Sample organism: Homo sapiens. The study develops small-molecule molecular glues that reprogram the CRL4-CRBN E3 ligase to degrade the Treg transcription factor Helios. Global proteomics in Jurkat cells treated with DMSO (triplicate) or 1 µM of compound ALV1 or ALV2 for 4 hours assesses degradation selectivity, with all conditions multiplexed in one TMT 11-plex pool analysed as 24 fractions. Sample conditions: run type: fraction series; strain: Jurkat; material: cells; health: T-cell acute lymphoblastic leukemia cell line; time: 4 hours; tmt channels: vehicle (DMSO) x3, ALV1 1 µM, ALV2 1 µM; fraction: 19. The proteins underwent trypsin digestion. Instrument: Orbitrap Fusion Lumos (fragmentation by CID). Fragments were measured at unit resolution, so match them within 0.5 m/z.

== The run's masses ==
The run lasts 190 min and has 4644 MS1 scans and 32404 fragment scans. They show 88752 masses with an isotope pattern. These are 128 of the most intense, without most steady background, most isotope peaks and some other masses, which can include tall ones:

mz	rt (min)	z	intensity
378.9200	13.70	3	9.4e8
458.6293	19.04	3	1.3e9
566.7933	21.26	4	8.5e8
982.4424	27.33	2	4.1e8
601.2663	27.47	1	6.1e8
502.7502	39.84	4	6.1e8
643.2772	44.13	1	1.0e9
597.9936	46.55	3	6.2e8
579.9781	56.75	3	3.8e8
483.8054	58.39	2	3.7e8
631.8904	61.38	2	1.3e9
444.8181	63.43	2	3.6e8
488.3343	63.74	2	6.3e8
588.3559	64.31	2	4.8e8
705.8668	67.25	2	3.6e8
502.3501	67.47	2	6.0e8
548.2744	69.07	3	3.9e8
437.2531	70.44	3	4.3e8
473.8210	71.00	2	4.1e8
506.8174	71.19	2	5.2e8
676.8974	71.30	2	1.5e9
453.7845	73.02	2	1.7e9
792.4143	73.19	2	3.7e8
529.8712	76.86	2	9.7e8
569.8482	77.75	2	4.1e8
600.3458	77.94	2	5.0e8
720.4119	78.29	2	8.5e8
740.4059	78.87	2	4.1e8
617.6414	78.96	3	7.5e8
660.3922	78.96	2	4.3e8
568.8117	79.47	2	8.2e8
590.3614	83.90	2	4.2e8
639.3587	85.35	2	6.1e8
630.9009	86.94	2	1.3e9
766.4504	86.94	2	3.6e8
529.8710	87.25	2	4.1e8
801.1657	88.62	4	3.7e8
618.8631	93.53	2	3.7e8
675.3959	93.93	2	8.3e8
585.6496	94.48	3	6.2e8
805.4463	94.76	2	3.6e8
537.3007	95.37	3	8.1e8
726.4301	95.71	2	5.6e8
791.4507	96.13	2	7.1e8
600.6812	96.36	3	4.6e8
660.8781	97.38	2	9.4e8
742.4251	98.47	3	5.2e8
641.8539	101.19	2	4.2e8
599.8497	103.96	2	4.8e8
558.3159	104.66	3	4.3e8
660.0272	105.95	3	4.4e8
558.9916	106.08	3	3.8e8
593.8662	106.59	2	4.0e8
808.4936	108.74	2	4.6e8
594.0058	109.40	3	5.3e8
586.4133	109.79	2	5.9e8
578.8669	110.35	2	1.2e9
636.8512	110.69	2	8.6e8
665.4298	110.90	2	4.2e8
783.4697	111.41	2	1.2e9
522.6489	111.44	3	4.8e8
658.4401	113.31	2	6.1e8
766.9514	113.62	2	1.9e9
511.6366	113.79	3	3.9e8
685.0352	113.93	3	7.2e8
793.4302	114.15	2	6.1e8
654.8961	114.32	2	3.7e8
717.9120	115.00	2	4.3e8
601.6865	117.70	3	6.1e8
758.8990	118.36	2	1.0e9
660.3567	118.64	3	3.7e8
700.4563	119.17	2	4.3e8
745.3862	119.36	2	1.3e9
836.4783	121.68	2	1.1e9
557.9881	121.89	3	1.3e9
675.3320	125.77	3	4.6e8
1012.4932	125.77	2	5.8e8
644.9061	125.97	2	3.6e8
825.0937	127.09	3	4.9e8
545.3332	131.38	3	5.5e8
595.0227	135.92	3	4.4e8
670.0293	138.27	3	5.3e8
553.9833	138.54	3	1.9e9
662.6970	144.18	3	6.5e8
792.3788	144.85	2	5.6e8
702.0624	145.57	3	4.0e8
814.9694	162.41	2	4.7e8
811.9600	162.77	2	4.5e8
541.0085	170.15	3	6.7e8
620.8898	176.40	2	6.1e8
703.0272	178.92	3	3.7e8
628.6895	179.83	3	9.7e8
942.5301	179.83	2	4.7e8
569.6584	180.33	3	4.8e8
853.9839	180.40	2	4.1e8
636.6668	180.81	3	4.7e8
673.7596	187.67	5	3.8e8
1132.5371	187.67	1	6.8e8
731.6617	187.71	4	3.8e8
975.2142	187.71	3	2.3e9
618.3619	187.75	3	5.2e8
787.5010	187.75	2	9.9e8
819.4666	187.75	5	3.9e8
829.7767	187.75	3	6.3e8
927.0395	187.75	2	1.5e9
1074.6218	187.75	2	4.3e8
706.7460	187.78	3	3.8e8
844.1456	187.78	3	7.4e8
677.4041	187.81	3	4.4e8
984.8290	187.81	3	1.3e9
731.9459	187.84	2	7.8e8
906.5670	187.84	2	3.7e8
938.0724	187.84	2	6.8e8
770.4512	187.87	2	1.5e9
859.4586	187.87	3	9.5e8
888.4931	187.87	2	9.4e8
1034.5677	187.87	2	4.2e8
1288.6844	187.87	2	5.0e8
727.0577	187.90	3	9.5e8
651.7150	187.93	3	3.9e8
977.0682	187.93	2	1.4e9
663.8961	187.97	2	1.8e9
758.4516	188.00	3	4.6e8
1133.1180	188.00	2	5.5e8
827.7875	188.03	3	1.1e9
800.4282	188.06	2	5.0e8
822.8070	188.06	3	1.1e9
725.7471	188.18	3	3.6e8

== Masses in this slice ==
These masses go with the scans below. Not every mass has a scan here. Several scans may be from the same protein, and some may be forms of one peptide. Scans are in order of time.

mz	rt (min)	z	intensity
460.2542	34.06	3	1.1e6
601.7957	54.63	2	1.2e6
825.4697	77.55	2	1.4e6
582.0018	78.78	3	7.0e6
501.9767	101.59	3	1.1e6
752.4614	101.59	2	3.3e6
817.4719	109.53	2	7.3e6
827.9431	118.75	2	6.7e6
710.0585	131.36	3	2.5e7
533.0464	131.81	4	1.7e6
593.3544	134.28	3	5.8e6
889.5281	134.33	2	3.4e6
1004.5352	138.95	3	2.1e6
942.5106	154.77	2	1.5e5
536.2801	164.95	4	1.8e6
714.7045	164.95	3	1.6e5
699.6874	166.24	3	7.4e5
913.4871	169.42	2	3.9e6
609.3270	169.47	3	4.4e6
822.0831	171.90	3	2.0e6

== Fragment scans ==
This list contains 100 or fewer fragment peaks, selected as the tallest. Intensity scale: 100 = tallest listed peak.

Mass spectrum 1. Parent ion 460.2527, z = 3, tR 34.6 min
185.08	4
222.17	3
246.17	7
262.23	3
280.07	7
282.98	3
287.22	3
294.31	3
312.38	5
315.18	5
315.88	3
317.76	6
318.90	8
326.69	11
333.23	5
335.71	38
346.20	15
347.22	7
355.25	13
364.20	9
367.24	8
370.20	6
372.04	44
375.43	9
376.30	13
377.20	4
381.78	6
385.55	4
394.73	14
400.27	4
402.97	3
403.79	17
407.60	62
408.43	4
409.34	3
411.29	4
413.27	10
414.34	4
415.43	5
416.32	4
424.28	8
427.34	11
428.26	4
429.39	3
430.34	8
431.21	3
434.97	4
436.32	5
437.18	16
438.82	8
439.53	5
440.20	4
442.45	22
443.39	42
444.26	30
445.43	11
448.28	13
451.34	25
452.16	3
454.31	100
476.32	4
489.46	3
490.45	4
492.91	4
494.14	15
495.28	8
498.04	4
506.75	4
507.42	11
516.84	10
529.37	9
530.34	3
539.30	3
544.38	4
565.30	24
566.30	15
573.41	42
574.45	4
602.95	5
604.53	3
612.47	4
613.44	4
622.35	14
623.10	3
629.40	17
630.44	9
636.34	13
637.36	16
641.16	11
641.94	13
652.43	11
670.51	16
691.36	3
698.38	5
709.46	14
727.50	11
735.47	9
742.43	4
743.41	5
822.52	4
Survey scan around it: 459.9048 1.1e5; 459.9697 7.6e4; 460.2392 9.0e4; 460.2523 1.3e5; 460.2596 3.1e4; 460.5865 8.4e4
Interpreted peaks:
* 476.32 = y4
* 573.41 = y5
* 670.51 = y6
* 335.71 = y6²⁺
* 727.50 = y7
* 364.20 = y7²⁺
* 367.24 = b1
* 454.31 = b2
* 652.43 = b4
* 709.46 = b5
* 355.25 = b5²⁺
* 403.79 = b6²⁺
* 443.39 = b7-H2O²⁺
* 574.45 = y5 iso1
Match: [+229.1629]-HSPTGPPGFPR
Certainty: near certain
From: RNA-binding protein 10 (RBM10, P98175)

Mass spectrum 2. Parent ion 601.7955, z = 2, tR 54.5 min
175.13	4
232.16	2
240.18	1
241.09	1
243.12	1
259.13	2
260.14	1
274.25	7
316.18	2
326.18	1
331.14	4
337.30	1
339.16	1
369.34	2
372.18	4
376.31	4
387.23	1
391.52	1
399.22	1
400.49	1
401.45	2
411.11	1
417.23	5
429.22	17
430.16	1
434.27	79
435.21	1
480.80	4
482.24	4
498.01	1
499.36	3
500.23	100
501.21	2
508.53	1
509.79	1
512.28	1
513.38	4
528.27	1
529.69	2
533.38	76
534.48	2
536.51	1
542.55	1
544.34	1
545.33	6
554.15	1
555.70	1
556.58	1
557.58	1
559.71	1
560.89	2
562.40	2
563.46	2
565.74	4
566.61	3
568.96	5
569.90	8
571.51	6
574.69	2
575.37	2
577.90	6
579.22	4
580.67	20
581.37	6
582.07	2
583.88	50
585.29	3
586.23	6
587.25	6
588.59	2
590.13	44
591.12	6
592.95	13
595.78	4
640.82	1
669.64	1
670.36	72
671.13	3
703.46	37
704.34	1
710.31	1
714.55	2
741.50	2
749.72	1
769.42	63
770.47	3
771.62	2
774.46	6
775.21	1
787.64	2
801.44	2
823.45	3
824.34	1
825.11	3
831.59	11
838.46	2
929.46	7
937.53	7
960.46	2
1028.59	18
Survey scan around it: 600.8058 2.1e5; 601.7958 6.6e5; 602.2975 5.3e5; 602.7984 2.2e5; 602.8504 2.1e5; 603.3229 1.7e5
Interpreted peaks:
* 175.13 = y1
* 274.25 = y2
* 434.27 = y3
* 533.38 = y4
* 703.46 = y6
* 774.46 = y7
* 831.59 = y8
* 480.80 = y9²⁺
* 545.33 = y10²⁺
* 372.18 = b3
* 429.22 = b4
* 500.23 = b5
* 670.36 = b7
* 769.42 = b8
* 929.46 = b9
* 1028.59 = b10
* 417.23 = y3-NH3
* 482.24 = b5-H2O
* 581.37 = b6-H2O
* 592.95 = precursor-H2O²⁺
* 430.16 = b4 iso1
* 435.21 = y3 iso1
* 501.21 = b5 iso1
* 534.48 = y4 iso1
* 704.34 = y6 iso1
* 770.47 = b8 iso1
Match: [+42.0106]-AEEGAVAVC[+57.0215]VR
Certainty: near certain
From: Centromere-associated protein E (CENPE, Q02224)

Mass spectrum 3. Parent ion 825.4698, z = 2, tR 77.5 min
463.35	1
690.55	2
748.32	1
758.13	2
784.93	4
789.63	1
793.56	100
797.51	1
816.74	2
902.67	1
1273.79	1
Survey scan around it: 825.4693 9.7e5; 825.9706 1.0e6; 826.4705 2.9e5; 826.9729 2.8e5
Interpreted peaks:
* 690.55 = y4
* 902.67 = y6
* 1273.79 = y9
Match: [+229.1629]-M[+15.9949]NQEIVNLSK[+229.1629]
Certainty: very likely
From: Centromere-associated protein E (CENPE, Q02224)

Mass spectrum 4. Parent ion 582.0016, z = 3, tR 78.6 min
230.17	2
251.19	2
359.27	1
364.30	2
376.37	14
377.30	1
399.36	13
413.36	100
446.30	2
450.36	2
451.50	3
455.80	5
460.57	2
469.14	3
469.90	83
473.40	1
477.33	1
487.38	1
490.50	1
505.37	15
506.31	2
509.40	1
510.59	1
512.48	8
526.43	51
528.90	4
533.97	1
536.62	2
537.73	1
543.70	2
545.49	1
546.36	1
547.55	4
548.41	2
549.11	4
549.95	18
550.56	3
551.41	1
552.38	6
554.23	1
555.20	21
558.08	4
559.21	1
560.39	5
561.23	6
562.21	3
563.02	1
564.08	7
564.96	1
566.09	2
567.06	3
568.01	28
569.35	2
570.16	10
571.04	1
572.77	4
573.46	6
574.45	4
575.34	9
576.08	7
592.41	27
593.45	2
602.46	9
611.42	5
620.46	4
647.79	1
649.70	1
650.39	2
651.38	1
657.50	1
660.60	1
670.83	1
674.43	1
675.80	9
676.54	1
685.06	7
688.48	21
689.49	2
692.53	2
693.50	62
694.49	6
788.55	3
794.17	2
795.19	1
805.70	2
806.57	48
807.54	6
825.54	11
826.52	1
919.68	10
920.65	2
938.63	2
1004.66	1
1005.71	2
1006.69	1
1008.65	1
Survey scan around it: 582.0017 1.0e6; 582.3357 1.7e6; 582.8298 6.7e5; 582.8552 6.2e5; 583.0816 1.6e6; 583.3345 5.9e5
Interpreted peaks:
* 376.37 = y1
* 505.37 = y2
* 592.41 = y3
* 693.50 = y4
* 806.57 = y5
* 919.68 = y6
* 528.90 = y7²⁺
* 575.34 = b3
* 688.48 = b4
* 825.54 = b5
* 413.36 = b5²⁺
* 469.90 = b6²⁺
* 526.43 = b7²⁺
* 620.46 = b9²⁺
* 685.06 = b10²⁺
* 788.55 = y5-H2O
* 568.01 = b8-H2O²⁺
* 611.42 = b9-H2O²⁺
* 377.30 = y1 iso1
* 506.31 = y2 iso1
* 593.45 = y3 iso1
* 689.49 = b4 iso1
* 694.49 = y4 iso1
* 826.52 = b5 iso1
* 920.65 = y6 iso1
Match: [+229.1629]-SEELHIITSEK[+229.1629]
Certainty: near certain
From: Centromere-associated protein E (CENPE, Q02224)

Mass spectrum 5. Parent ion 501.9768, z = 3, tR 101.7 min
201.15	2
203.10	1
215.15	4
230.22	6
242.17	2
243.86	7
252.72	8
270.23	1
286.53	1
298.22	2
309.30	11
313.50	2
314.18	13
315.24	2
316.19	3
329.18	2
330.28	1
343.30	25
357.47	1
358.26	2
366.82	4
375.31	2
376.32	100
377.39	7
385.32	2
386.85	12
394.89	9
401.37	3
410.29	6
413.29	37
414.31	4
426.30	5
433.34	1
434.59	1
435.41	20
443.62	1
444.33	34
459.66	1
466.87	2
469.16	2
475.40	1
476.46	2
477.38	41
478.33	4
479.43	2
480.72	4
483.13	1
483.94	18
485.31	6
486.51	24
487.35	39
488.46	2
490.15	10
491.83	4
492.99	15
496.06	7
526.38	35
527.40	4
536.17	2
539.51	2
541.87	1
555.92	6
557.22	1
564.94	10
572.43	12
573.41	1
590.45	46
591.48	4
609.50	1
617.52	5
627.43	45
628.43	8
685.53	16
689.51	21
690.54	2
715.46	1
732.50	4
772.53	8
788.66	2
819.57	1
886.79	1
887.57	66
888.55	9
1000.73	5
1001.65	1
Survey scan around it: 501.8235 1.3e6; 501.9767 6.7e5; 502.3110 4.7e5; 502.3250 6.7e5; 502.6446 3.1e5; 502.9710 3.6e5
Interpreted peaks:
* 376.32 = y1
* 252.72 = y2²⁺
* 617.52 = y3
* 309.30 = y3²⁺
* 732.50 = y4
* 366.82 = y4²⁺
* 819.57 = y5
* 410.29 = y5²⁺
* 572.43 = b3
* 685.53 = b4
* 343.30 = b4²⁺
* 772.53 = b5
* 386.85 = b5²⁺
* 887.57 = b6
* 1000.73 = b7
* 564.94 = b8²⁺
* 487.35 = y2-NH3
* 401.37 = y5-H2O²⁺
* 426.30 = b2-H2O
* 435.41 = b6-H2O²⁺
* 491.83 = b7-H2O²⁺
* 555.92 = b8-H2O²⁺
* 444.33 = b2 or b6²⁺
* 377.39 = y1 iso1
* 488.46 = y2-NH3 iso1
* 573.41 = b3 iso1
* 888.55 = b6 iso1
* 1001.65 = b7 iso1
Match: [+229.1629]-TIQISDIQK[+229.1629]
Certainty: near certain
From: Centromere-associated protein E (CENPE, Q02224)

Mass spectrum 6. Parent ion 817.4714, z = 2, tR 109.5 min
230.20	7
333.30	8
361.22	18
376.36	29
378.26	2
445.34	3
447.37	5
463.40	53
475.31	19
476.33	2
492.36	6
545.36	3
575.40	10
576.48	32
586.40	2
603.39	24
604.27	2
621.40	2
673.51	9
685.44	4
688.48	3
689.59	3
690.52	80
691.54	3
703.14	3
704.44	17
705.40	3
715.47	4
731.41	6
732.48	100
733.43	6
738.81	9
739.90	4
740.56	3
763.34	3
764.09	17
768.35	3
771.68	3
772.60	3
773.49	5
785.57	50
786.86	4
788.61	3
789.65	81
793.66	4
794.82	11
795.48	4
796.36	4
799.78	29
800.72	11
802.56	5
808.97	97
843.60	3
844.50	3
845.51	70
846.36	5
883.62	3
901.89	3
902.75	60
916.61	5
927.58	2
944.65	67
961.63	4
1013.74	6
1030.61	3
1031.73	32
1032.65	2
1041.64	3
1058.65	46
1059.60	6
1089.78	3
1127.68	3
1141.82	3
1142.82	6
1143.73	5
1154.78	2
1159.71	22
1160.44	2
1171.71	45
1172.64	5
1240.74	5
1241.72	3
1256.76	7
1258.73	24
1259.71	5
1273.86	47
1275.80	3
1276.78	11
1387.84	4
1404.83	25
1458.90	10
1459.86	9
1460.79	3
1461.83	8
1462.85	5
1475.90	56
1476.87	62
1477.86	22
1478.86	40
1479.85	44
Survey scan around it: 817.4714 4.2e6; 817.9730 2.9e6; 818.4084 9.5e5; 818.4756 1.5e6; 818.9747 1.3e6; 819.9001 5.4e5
Compared with scan 3, this peptide measures about 16.00 Da lighter. The peaks in common include that scan's y4, y6 and y9.
Interpreted peaks:
* 376.36 = y1
* 463.40 = y2
* 576.48 = y3
* 690.52 = y4
* 789.65 = y5
* 902.75 = y6
* 1031.73 = y7
* 1159.71 = y8
* 1273.86 = y9
* 361.22 = b1
* 475.31 = b2
* 603.39 = b3
* 732.48 = b4
* 845.51 = b5
* 944.65 = b6
* 1058.65 = b7
* 1171.71 = b8
* 1258.73 = b9
* 445.34 = y2-H2O
* 673.51 = y4-NH3
* 771.68 = y5-H2O
* 772.60 = y5-NH3
* 1013.74 = y7-H2O
* 1141.82 = y8-H2O
* 1142.82 = y8-NH3
* 1256.76 = y9-NH3
* 586.40 = b3-NH3
* 715.47 = b4-NH3
* 927.58 = b6-NH3
* 1041.64 = b7-NH3
* 1154.78 = b8-NH3
* 1240.74 = b9-H2O
* 333.30 = a1
* 447.37 = a2
* 575.40 = a3
* 704.44 = a4
* 916.61 = a6
* 1030.61 = a7
* 476.33 = b2 iso1
* 604.27 = b3 iso1
* 691.54 = y4 iso1
* 733.43 = b4 iso1
* 846.36 = b5 iso1
* 1032.65 = y7 iso1
* 1059.60 = b7 iso1
* 1172.64 = b8 iso1
* 1259.71 = b9 iso1
Match: [+229.1629]-MNQEIVNLSK[+229.1629]
Certainty: near certain
From: Centromere-associated protein E (CENPE, Q02224)

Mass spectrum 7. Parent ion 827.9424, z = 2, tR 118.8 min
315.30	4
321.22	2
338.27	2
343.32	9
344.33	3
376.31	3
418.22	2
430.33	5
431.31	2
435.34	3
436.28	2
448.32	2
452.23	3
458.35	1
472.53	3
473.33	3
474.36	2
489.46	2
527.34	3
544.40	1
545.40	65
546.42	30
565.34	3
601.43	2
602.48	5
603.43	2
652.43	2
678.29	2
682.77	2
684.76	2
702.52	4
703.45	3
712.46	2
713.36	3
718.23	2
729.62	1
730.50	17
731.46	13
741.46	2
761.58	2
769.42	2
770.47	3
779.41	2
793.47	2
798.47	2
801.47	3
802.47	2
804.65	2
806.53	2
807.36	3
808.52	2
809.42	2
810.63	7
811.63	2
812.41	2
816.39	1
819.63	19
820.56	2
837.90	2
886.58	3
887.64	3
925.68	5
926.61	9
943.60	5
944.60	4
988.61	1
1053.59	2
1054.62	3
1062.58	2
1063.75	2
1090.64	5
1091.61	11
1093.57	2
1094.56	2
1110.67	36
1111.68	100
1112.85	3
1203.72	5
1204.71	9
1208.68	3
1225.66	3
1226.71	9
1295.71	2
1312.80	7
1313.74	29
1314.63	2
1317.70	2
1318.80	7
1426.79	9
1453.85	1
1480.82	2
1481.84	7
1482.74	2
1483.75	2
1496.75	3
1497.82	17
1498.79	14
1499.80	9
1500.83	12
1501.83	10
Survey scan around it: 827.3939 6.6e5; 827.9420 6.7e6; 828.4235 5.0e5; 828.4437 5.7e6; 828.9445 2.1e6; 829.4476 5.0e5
Interpreted peaks:
* 338.27 = y2
* 452.23 = y3
* 565.34 = y4
* 1110.67 = y10
* 1225.66 = y11
* 1312.80 = y12
* 343.32 = b1
* 430.33 = b2
* 545.40 = b3
* 602.48 = b4
* 730.50 = b5
* 886.58 = b7
* 943.60 = b8
* 1090.64 = b9
* 1203.72 = b10
* 1317.70 = b11
* 1480.82 = b12
* 435.34 = y3-NH3
* 809.42 = y7-NH3
* 1208.68 = y11-NH3
* 713.36 = b5-NH3
* 926.61 = b8-NH3
* 315.30 = a1
* 702.52 = a5
* 546.42 = b3 iso1
* 603.43 = b4 iso1
Match: [+229.1629]-LSDGQVGGFINYR
Certainty: near certain
From: Centromere-associated protein E (CENPE, Q02224)

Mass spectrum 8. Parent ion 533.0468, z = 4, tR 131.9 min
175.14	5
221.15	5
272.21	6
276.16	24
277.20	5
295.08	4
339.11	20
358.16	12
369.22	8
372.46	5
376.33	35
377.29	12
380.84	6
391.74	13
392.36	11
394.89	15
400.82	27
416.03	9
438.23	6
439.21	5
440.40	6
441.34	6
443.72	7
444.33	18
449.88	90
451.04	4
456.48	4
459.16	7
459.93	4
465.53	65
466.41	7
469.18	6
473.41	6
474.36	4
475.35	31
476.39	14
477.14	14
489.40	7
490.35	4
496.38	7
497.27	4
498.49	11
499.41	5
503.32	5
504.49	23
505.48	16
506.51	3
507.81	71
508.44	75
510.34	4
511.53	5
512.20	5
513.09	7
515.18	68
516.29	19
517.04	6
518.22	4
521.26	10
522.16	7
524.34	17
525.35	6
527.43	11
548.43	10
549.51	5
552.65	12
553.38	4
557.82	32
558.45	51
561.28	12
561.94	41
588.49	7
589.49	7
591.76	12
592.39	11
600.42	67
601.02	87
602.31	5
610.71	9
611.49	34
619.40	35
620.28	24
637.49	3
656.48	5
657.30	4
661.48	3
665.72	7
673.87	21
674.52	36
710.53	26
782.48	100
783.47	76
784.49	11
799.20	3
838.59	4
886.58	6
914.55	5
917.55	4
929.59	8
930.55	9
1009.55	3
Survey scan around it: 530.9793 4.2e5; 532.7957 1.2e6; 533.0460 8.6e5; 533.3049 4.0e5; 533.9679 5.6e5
Interpreted peaks:
* 175.14 = y1
* 272.21 = y2
* 416.03 = y5²⁺
* 917.55 = y6
* 507.81 = y7²⁺
* 339.11 = y7³⁺
* 358.16 = y8³⁺
* 600.42 = y9²⁺
* 400.82 = y9³⁺
* 673.87 = y10²⁺
* 449.88 = y10³⁺
* 619.40 = b3
* 782.48 = b4
* 929.59 = b5
* 557.82 = b7²⁺
* 611.49 = y3-H2O
* 527.43 = y8-H2O²⁺
Match: [+229.1629]-FELYFQGPSSNK[+229.1629]PR with an M+1 precursor
Certainty: near certain
From: DNA replication licensing factor MCM7 (MCM7, P33993)

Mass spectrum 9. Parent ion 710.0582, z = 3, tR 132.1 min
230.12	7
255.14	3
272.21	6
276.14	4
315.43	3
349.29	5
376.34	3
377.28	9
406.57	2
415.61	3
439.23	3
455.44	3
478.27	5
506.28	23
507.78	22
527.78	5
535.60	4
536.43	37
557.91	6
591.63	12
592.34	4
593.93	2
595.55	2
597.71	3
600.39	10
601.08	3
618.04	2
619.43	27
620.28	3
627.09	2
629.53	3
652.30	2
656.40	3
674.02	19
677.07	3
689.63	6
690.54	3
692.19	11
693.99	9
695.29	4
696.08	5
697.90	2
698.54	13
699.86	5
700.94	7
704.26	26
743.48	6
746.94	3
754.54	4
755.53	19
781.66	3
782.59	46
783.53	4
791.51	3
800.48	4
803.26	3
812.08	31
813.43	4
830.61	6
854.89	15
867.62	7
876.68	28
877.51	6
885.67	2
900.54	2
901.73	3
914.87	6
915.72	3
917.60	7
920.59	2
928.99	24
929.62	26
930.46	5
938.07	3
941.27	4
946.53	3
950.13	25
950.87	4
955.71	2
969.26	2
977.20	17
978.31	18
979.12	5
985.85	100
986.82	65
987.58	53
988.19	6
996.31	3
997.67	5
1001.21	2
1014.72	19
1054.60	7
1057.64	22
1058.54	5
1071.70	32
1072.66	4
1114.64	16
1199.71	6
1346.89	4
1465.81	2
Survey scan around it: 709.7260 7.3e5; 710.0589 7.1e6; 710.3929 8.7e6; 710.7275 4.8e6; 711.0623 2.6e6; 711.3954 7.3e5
Interpreted peaks:
* 272.21 = y2
* 629.53 = y3
* 743.48 = y4
* 830.61 = y5
* 917.60 = y6
* 1014.72 = y7
* 507.78 = y7²⁺
* 1071.70 = y8
* 536.43 = y8²⁺
* 1199.71 = y9
* 600.39 = y9²⁺
* 1346.89 = y10
* 674.02 = y10²⁺
* 755.53 = y11²⁺
* 812.08 = y12²⁺
* 876.68 = y13²⁺
* 377.28 = b1
* 506.28 = b2
* 619.43 = b3
* 782.59 = b4
* 929.62 = b5
* 1057.64 = b6
* 1114.64 = b7
* 557.91 = b7²⁺
* 928.99 = b12²⁺
* 900.54 = y6-NH3
* 349.29 = a1
* 704.26 = precursor-H2O³⁺
* 620.28 = b3 iso1
* 783.53 = b4 iso1
* 930.46 = b5 iso1
* 1058.54 = b6 iso1
* 1072.66 = y8 iso1
Match: [+229.1629]-FELYFQGPSSNK[+229.1629]PR
Certainty: near certain
From: DNA replication licensing factor MCM7 (MCM7, P33993)

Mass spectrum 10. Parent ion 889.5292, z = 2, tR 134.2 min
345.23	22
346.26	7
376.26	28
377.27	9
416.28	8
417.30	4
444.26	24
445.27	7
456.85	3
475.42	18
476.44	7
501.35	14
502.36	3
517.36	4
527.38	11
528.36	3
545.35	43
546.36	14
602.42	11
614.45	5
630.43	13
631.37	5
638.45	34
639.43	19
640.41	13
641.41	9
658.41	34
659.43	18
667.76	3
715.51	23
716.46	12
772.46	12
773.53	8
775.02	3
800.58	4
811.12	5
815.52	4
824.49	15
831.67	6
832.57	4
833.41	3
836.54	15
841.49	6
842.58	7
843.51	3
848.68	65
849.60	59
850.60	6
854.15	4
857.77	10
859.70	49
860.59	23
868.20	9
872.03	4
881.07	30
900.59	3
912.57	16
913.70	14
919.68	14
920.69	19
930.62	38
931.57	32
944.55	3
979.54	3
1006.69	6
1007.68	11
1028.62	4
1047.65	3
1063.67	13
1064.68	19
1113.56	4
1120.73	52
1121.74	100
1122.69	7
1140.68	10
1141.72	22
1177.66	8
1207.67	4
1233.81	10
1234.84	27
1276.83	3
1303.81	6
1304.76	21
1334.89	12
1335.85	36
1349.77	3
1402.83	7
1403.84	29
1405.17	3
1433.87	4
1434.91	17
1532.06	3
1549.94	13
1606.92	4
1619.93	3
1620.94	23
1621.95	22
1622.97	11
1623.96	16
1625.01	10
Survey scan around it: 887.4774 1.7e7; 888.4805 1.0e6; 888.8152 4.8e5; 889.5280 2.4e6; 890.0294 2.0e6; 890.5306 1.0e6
Interpreted peaks:
* 376.26 = y1
* 475.42 = y2
* 638.45 = y3
* 848.68 = y5
* 919.68 = y6
* 1006.69 = y7
* 1063.67 = y8
* 1120.73 = y9
* 1233.81 = y10
* 1334.89 = y11
* 1433.87 = y12
* 345.23 = b1
* 444.26 = b2
* 545.35 = b3
* 658.41 = b4
* 715.51 = b5
* 772.46 = b6
* 859.70 = b7
* 930.62 = b8
* 1140.68 = b10
* 1303.81 = b11
* 1402.83 = b12
* 527.38 = b3-H2O
* 841.49 = b7-H2O
* 912.57 = b8-H2O
* 416.28 = a2
* 517.36 = a3
* 630.43 = a4
* 377.27 = y1 iso1
* 445.27 = b2 iso1
* 476.44 = y2 iso1
* 546.36 = b3 iso1
* 659.43 = b4 iso1
* 716.46 = b5 iso1
* 773.53 = b6 iso1
* 860.59 = b7 iso1
Match: [+229.1629]-DVTIGGSAPIYVK[+229.1629]
Certainty: near certain
From: Partitioning defective 3 homolog (PARD3, Q8TEW0)

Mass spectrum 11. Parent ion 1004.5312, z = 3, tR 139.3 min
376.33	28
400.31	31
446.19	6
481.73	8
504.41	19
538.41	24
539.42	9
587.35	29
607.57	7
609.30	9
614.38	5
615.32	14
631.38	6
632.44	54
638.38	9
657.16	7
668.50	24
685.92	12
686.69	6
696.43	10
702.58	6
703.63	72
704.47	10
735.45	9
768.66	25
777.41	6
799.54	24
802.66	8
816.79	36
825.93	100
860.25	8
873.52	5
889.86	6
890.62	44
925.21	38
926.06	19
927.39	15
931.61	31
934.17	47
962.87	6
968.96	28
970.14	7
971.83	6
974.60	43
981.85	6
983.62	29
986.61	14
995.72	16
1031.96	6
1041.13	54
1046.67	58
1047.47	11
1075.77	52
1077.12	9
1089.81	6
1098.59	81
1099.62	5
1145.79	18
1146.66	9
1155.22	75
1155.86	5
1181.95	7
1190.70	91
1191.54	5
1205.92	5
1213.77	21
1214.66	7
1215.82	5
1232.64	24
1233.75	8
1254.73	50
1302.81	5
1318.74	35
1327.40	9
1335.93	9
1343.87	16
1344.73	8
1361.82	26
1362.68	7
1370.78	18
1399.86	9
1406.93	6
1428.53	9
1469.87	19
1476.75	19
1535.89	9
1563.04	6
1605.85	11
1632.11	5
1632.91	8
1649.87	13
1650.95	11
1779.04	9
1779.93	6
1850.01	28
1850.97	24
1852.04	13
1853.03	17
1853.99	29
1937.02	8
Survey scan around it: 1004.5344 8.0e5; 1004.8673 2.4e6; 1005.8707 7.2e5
Interpreted peaks:
* 376.33 = y1
* 504.41 = y2
* 632.44 = y3
* 703.63 = y4
* 816.79 = y5
* 931.61 = y6
* 1046.67 = y7
* 1145.79 = y8
* 1232.64 = y9
* 1361.82 = y10
* 1476.75 = y11
* 1605.85 = y12
* 1937.02 = y15
* 968.96 = y15²⁺
* 400.31 = b3²⁺
* 1075.77 = b5
* 538.41 = b5²⁺
* 1335.93 = b7
* 668.50 = b7²⁺
* 1406.93 = b8
* 1535.89 = b9
* 768.66 = b9²⁺
* 825.93 = b10²⁺
* 890.62 = b11²⁺
* 934.17 = b12²⁺
* 983.62 = b13²⁺
* 1041.13 = b14²⁺
* 1098.59 = b15²⁺
* 1155.22 = b16²⁺
* 1190.70 = b17²⁺
* 1254.73 = b18²⁺
* 1318.74 = b19²⁺
* 614.38 = y3-H2O
* 1850.01 = b12-NH3
* 925.21 = b12-H2O²⁺
* 974.60 = b13-H2O²⁺
* 1089.81 = b15-H2O²⁺
* 799.54 = b3 or y5-NH3
* 704.47 = y4 iso1
* 1146.66 = y8 iso1
* 1233.75 = y9 iso1
* 1362.68 = y10 iso1
* 1850.97 = b12-NH3 iso1
Match: [+229.1629]-K[+229.1629]PDYLPYAEDESVDDLAQQK[+229.1629]
Certainty: near certain
From: U4/U6.U5 tri-snRNP-associated protein 1 (SART1, O43290)

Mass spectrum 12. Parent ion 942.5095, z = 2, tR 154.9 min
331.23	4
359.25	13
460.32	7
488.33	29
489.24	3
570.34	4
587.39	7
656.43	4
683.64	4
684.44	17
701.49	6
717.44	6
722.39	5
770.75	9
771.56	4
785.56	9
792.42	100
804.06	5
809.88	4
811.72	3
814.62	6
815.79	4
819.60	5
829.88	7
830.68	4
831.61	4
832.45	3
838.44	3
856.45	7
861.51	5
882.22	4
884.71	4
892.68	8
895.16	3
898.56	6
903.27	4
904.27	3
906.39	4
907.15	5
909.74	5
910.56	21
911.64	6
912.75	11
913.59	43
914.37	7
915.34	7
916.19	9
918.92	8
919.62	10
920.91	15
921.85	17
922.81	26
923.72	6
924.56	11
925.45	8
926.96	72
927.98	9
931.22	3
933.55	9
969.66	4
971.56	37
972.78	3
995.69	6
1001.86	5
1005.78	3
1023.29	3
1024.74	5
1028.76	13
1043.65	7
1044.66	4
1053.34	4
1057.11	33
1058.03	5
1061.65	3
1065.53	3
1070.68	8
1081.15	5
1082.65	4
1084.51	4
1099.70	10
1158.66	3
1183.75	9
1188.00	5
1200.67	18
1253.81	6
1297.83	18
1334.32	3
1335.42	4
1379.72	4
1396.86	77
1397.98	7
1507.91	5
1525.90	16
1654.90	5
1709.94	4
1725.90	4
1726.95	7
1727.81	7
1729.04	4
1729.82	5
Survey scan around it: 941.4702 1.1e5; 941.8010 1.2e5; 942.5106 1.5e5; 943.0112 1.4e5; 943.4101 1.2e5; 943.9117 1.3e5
Interpreted peaks:
* 587.39 = y5
* 701.49 = y6
* 814.62 = y7
* 913.59 = y8
* 1028.76 = y9
* 1099.70 = y10
* 1200.67 = y11
* 1396.86 = y13
* 488.33 = b2
* 684.44 = b4
* 785.56 = b5
* 856.45 = b6
* 971.56 = b7
* 1070.68 = b8
* 1183.75 = b9
* 1297.83 = b10
* 1709.94 = b14
* 570.34 = y5-NH3
* 1082.65 = y10-NH3
* 331.23 = a1
* 460.32 = a2
* 656.43 = a4
* 359.25 = y3 or b1
* 1525.90 = y14 or b12
* 933.55 = precursor-H2O²⁺
* 489.24 = b2 iso1
* 1397.98 = y13 iso1
Match: [+229.1629]-EEPVTADVINPMALR
Certainty: near certain
From: U4/U6.U5 tri-snRNP-associated protein 1 (SART1, O43290)

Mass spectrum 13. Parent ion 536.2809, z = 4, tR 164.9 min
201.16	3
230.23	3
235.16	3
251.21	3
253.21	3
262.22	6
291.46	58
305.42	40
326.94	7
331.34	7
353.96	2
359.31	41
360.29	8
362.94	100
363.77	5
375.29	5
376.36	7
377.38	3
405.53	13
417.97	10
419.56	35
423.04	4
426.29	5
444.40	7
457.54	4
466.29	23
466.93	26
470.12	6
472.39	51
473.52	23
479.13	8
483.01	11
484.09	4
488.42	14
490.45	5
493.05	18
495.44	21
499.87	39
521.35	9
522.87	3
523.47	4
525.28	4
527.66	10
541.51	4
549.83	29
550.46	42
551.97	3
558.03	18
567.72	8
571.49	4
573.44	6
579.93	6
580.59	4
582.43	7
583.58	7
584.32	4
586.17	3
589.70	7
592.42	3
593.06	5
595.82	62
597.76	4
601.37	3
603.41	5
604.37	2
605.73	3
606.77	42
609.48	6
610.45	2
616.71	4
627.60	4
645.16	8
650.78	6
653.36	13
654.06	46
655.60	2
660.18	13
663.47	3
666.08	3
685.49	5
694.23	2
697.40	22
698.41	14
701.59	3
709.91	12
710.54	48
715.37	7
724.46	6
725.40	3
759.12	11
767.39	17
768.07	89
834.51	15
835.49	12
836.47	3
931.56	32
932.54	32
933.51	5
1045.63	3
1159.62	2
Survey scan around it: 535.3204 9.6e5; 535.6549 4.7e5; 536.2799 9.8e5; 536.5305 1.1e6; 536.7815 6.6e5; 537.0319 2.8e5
Interpreted peaks:
* 426.29 = y3
* 582.43 = y4
* 697.40 = y5
* 834.51 = y6
* 417.97 = y6²⁺
* 931.56 = y7
* 466.29 = y7²⁺
* 522.87 = y8²⁺
* 579.93 = y9²⁺
* 653.36 = y10²⁺
* 709.91 = y11²⁺
* 767.39 = y12²⁺
* 558.03 = y13³⁺
* 359.31 = b1
* 472.39 = b2
* 609.48 = b3
* 305.42 = b3²⁺
* 724.46 = b4
* 362.94 = b4²⁺
* 419.56 = b5²⁺
* 493.05 = b6²⁺
* 549.83 = b7²⁺
* 606.77 = b8²⁺
* 483.01 = b10³⁺
* 521.35 = b11³⁺
* 331.34 = a1
* 444.40 = a2
* 360.29 = b1 iso1
* 610.45 = b3 iso1
* 725.40 = b4 iso1
Match: [+229.1629]-ELHDLFNLPHDRPYF
Certainty: near certain
From: Ufm1-specific protease 2 (UFSP2, Q9NUQ7)

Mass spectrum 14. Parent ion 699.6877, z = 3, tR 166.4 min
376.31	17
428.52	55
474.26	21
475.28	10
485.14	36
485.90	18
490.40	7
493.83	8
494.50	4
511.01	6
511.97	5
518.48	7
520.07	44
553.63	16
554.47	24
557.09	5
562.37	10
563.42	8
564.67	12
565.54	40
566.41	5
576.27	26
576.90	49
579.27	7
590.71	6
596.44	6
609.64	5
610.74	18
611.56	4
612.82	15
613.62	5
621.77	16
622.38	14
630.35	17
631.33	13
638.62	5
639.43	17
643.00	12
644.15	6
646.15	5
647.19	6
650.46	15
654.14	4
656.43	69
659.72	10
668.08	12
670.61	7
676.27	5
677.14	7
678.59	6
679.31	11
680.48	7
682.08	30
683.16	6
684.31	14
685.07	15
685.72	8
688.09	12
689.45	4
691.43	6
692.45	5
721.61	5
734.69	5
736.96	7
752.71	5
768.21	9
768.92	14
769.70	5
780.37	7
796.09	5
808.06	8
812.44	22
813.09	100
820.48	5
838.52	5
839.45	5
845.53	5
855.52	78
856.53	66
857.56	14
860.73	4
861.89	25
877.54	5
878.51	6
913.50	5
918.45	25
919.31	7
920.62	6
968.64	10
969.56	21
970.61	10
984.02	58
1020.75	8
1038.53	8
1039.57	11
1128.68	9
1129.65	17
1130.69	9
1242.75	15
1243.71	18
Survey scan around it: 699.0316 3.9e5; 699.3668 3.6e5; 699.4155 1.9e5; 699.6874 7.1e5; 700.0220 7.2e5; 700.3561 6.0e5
Interpreted peaks:
* 474.26 = y4
* 630.35 = y5
* 855.52 = y7
* 428.52 = y7²⁺
* 968.64 = y8
* 485.14 = y8²⁺
* 1128.68 = y9
* 678.59 = y11²⁺
* 579.27 = b3
* 969.56 = b6
* 1129.65 = b7
* 565.54 = b7²⁺
* 1242.75 = b8
* 812.44 = b11²⁺
* 839.45 = b5-NH3
* 621.77 = b8²⁺ or y10²⁺
* 970.61 = b6 iso1
* 1130.69 = b7 iso1
Match: [+229.1629]-DAYYNLC[+57.0215]LPQRPNMI
Certainty: near certain
From: Ufm1-specific protease 2 (UFSP2, Q9NUQ7)

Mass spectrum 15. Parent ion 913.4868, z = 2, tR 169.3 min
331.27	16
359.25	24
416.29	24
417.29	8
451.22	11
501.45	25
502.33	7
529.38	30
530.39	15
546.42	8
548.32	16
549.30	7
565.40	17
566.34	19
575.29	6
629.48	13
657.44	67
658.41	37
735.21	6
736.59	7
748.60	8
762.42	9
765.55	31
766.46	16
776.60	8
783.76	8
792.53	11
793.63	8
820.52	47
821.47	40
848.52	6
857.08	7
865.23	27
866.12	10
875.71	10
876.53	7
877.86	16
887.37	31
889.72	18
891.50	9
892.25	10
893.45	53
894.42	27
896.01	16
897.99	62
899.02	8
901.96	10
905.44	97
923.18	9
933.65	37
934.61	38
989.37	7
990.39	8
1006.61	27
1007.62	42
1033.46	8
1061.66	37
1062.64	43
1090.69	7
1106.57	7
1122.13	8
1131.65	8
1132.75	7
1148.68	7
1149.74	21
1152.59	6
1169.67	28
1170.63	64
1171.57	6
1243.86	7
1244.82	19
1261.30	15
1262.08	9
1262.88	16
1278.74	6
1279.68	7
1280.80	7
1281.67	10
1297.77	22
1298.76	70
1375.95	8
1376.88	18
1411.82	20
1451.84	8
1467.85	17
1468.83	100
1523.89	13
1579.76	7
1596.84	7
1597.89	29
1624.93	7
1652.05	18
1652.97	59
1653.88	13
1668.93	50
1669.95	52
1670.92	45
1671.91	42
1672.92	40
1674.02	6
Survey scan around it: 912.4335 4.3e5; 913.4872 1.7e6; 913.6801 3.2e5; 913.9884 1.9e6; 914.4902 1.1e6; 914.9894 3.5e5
Interpreted peaks:
* 451.22 = y3
* 565.40 = y4
* 765.55 = y6
* 893.45 = y7
* 1006.61 = y8
* 1169.67 = y9
* 1297.77 = y10
* 1467.85 = y12
* 359.25 = b1
* 416.29 = b2
* 529.38 = b3
* 657.44 = b4
* 820.52 = b5
* 933.65 = b6
* 1061.66 = b7
* 1148.68 = b8
* 1375.95 = b10
* 1652.05 = b12
* 548.32 = y4-NH3
* 1152.59 = y9-NH3
* 1279.68 = y10-H2O
* 1131.65 = b8-NH3
* 1243.86 = b9-H2O
* 1244.82 = b9-NH3
* 331.27 = a1
* 501.45 = a3
* 629.48 = a4
* 792.53 = a5
* 417.29 = b2 iso1
* 549.30 = y4-NH3 iso1
* 658.41 = b4 iso1
* 766.46 = y6 iso1
* 894.42 = y7 iso1
* 1132.75 = b8-NH3 iso1
* 1280.80 = y10-H2O iso1
Match: [+229.1629]-EGLQYLQSLNFER
Certainty: near certain
From: RNA polymerase I-specific transcription initiation factor RRN3 (RRN3, Q9NYV6)

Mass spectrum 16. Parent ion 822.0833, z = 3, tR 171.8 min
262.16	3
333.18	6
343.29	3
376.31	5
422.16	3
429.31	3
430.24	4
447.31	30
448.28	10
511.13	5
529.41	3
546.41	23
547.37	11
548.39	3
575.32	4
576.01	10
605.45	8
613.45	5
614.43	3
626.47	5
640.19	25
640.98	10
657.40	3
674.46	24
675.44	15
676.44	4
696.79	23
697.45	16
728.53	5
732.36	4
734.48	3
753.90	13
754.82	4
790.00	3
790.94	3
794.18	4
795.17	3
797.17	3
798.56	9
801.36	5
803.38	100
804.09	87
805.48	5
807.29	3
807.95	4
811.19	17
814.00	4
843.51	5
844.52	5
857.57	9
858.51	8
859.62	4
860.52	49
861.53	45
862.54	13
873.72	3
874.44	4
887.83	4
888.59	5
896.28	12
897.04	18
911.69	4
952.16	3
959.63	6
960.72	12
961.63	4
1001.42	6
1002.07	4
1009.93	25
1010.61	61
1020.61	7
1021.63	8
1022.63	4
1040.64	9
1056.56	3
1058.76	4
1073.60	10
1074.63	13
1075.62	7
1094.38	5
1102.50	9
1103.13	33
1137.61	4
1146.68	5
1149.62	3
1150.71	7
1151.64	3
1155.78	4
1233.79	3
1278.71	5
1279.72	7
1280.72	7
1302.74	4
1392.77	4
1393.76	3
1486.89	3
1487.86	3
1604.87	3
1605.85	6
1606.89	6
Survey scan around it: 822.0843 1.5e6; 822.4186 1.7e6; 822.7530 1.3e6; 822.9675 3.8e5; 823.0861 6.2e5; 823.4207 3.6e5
Interpreted peaks:
* 262.16 = y2
* 333.18 = y3
* 447.31 = y4
* 546.41 = y5
* 674.46 = y6
* 860.52 = y7
* 959.63 = y8
* 1073.60 = y9
* 804.09 = y13²⁺
* 613.45 = b4
* 728.53 = b5
* 857.57 = b6
* 1020.61 = b7
* 1149.62 = b8
* 1278.71 = b9
* 640.19 = b9²⁺
* 696.79 = b10²⁺
* 1604.87 = b12
* 803.38 = b12²⁺
* 896.28 = b13²⁺
* 1102.50 = b17²⁺
* 657.40 = y6-NH3
* 843.51 = y7-NH3
* 1009.93 = b15²⁺ or y17-H2O²⁺
* 448.28 = y4 iso1
Match: [+229.1629]-QAALDEYEELNVWQVNASR
Certainty: near certain
From: DNA replication licensing factor MCM7 (MCM7, P33993)

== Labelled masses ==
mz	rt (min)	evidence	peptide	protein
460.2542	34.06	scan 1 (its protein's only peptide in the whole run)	[+229.1629]-HSPTGPPGFPR	RBM10 (rests on one peptide)
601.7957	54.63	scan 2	[+42.0106]-AEEGAVAVC[+57.0215]VR	CENPE
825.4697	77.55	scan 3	[+229.1629]-M[+15.9949]NQEIVNLSK[+229.1629]	CENPE
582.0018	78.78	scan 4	[+229.1629]-SEELHIITSEK[+229.1629]	CENPE
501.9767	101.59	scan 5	[+229.1629]-TIQISDIQK[+229.1629]	CENPE
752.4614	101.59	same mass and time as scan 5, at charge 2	[+229.1629]-TIQISDIQK[+229.1629]	CENPE
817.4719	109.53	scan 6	[+229.1629]-MNQEIVNLSK[+229.1629]	CENPE
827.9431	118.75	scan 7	[+229.1629]-LSDGQVGGFINYR	CENPE
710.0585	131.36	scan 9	[+229.1629]-FELYFQGPSSNK[+229.1629]PR	MCM7
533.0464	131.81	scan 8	[+229.1629]-FELYFQGPSSNK[+229.1629]PR with an M+1 precursor	MCM7
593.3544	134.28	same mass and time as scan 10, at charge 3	[+229.1629]-DVTIGGSAPIYVK[+229.1629]	PARD3
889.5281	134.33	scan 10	[+229.1629]-DVTIGGSAPIYVK[+229.1629]	PARD3
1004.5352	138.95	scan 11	[+229.1629]-K[+229.1629]PDYLPYAEDESVDDLAQQK[+229.1629]	SART1
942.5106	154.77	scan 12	[+229.1629]-EEPVTADVINPMALR	SART1
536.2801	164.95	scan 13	[+229.1629]-ELHDLFNLPHDRPYF	UFSP2
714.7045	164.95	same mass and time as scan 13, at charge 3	[+229.1629]-ELHDLFNLPHDRPYF	UFSP2
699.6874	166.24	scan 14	[+229.1629]-DAYYNLC[+57.0215]LPQRPNMI	UFSP2
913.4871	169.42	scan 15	[+229.1629]-EGLQYLQSLNFER	RRN3
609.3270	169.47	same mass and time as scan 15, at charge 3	[+229.1629]-EGLQYLQSLNFER	RRN3
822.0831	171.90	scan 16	[+229.1629]-QAALDEYEELNVWQVNASR	MCM7

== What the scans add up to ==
- Scans 2, 3, 4, 5, 6 and 7: 5 peptides of Centromere-associated protein E (CENPE, Q02224). These scans cover residues 2-12, 272-284, 767-777, 843-852 and 1951-1959 of its 2701 residues.
- Scans 8, 9 and 16: 2 peptides of DNA replication licensing factor MCM7 (MCM7, P33993). These scans cover residues 134-147 and 695-713 of its 719 residues.
- Scans 11 and 12: 2 peptides of U4/U6.U5 tri-snRNP-associated protein 1 (SART1, O43290). These scans cover residues 148-162 and 310-329 of its 800 residues.
- Scans 13 and 14: 2 peptides of Ufm1-specific protease 2 (UFSP2, Q9NUQ7). These scans cover residues 229-243 and 455-469 of its 469 residues.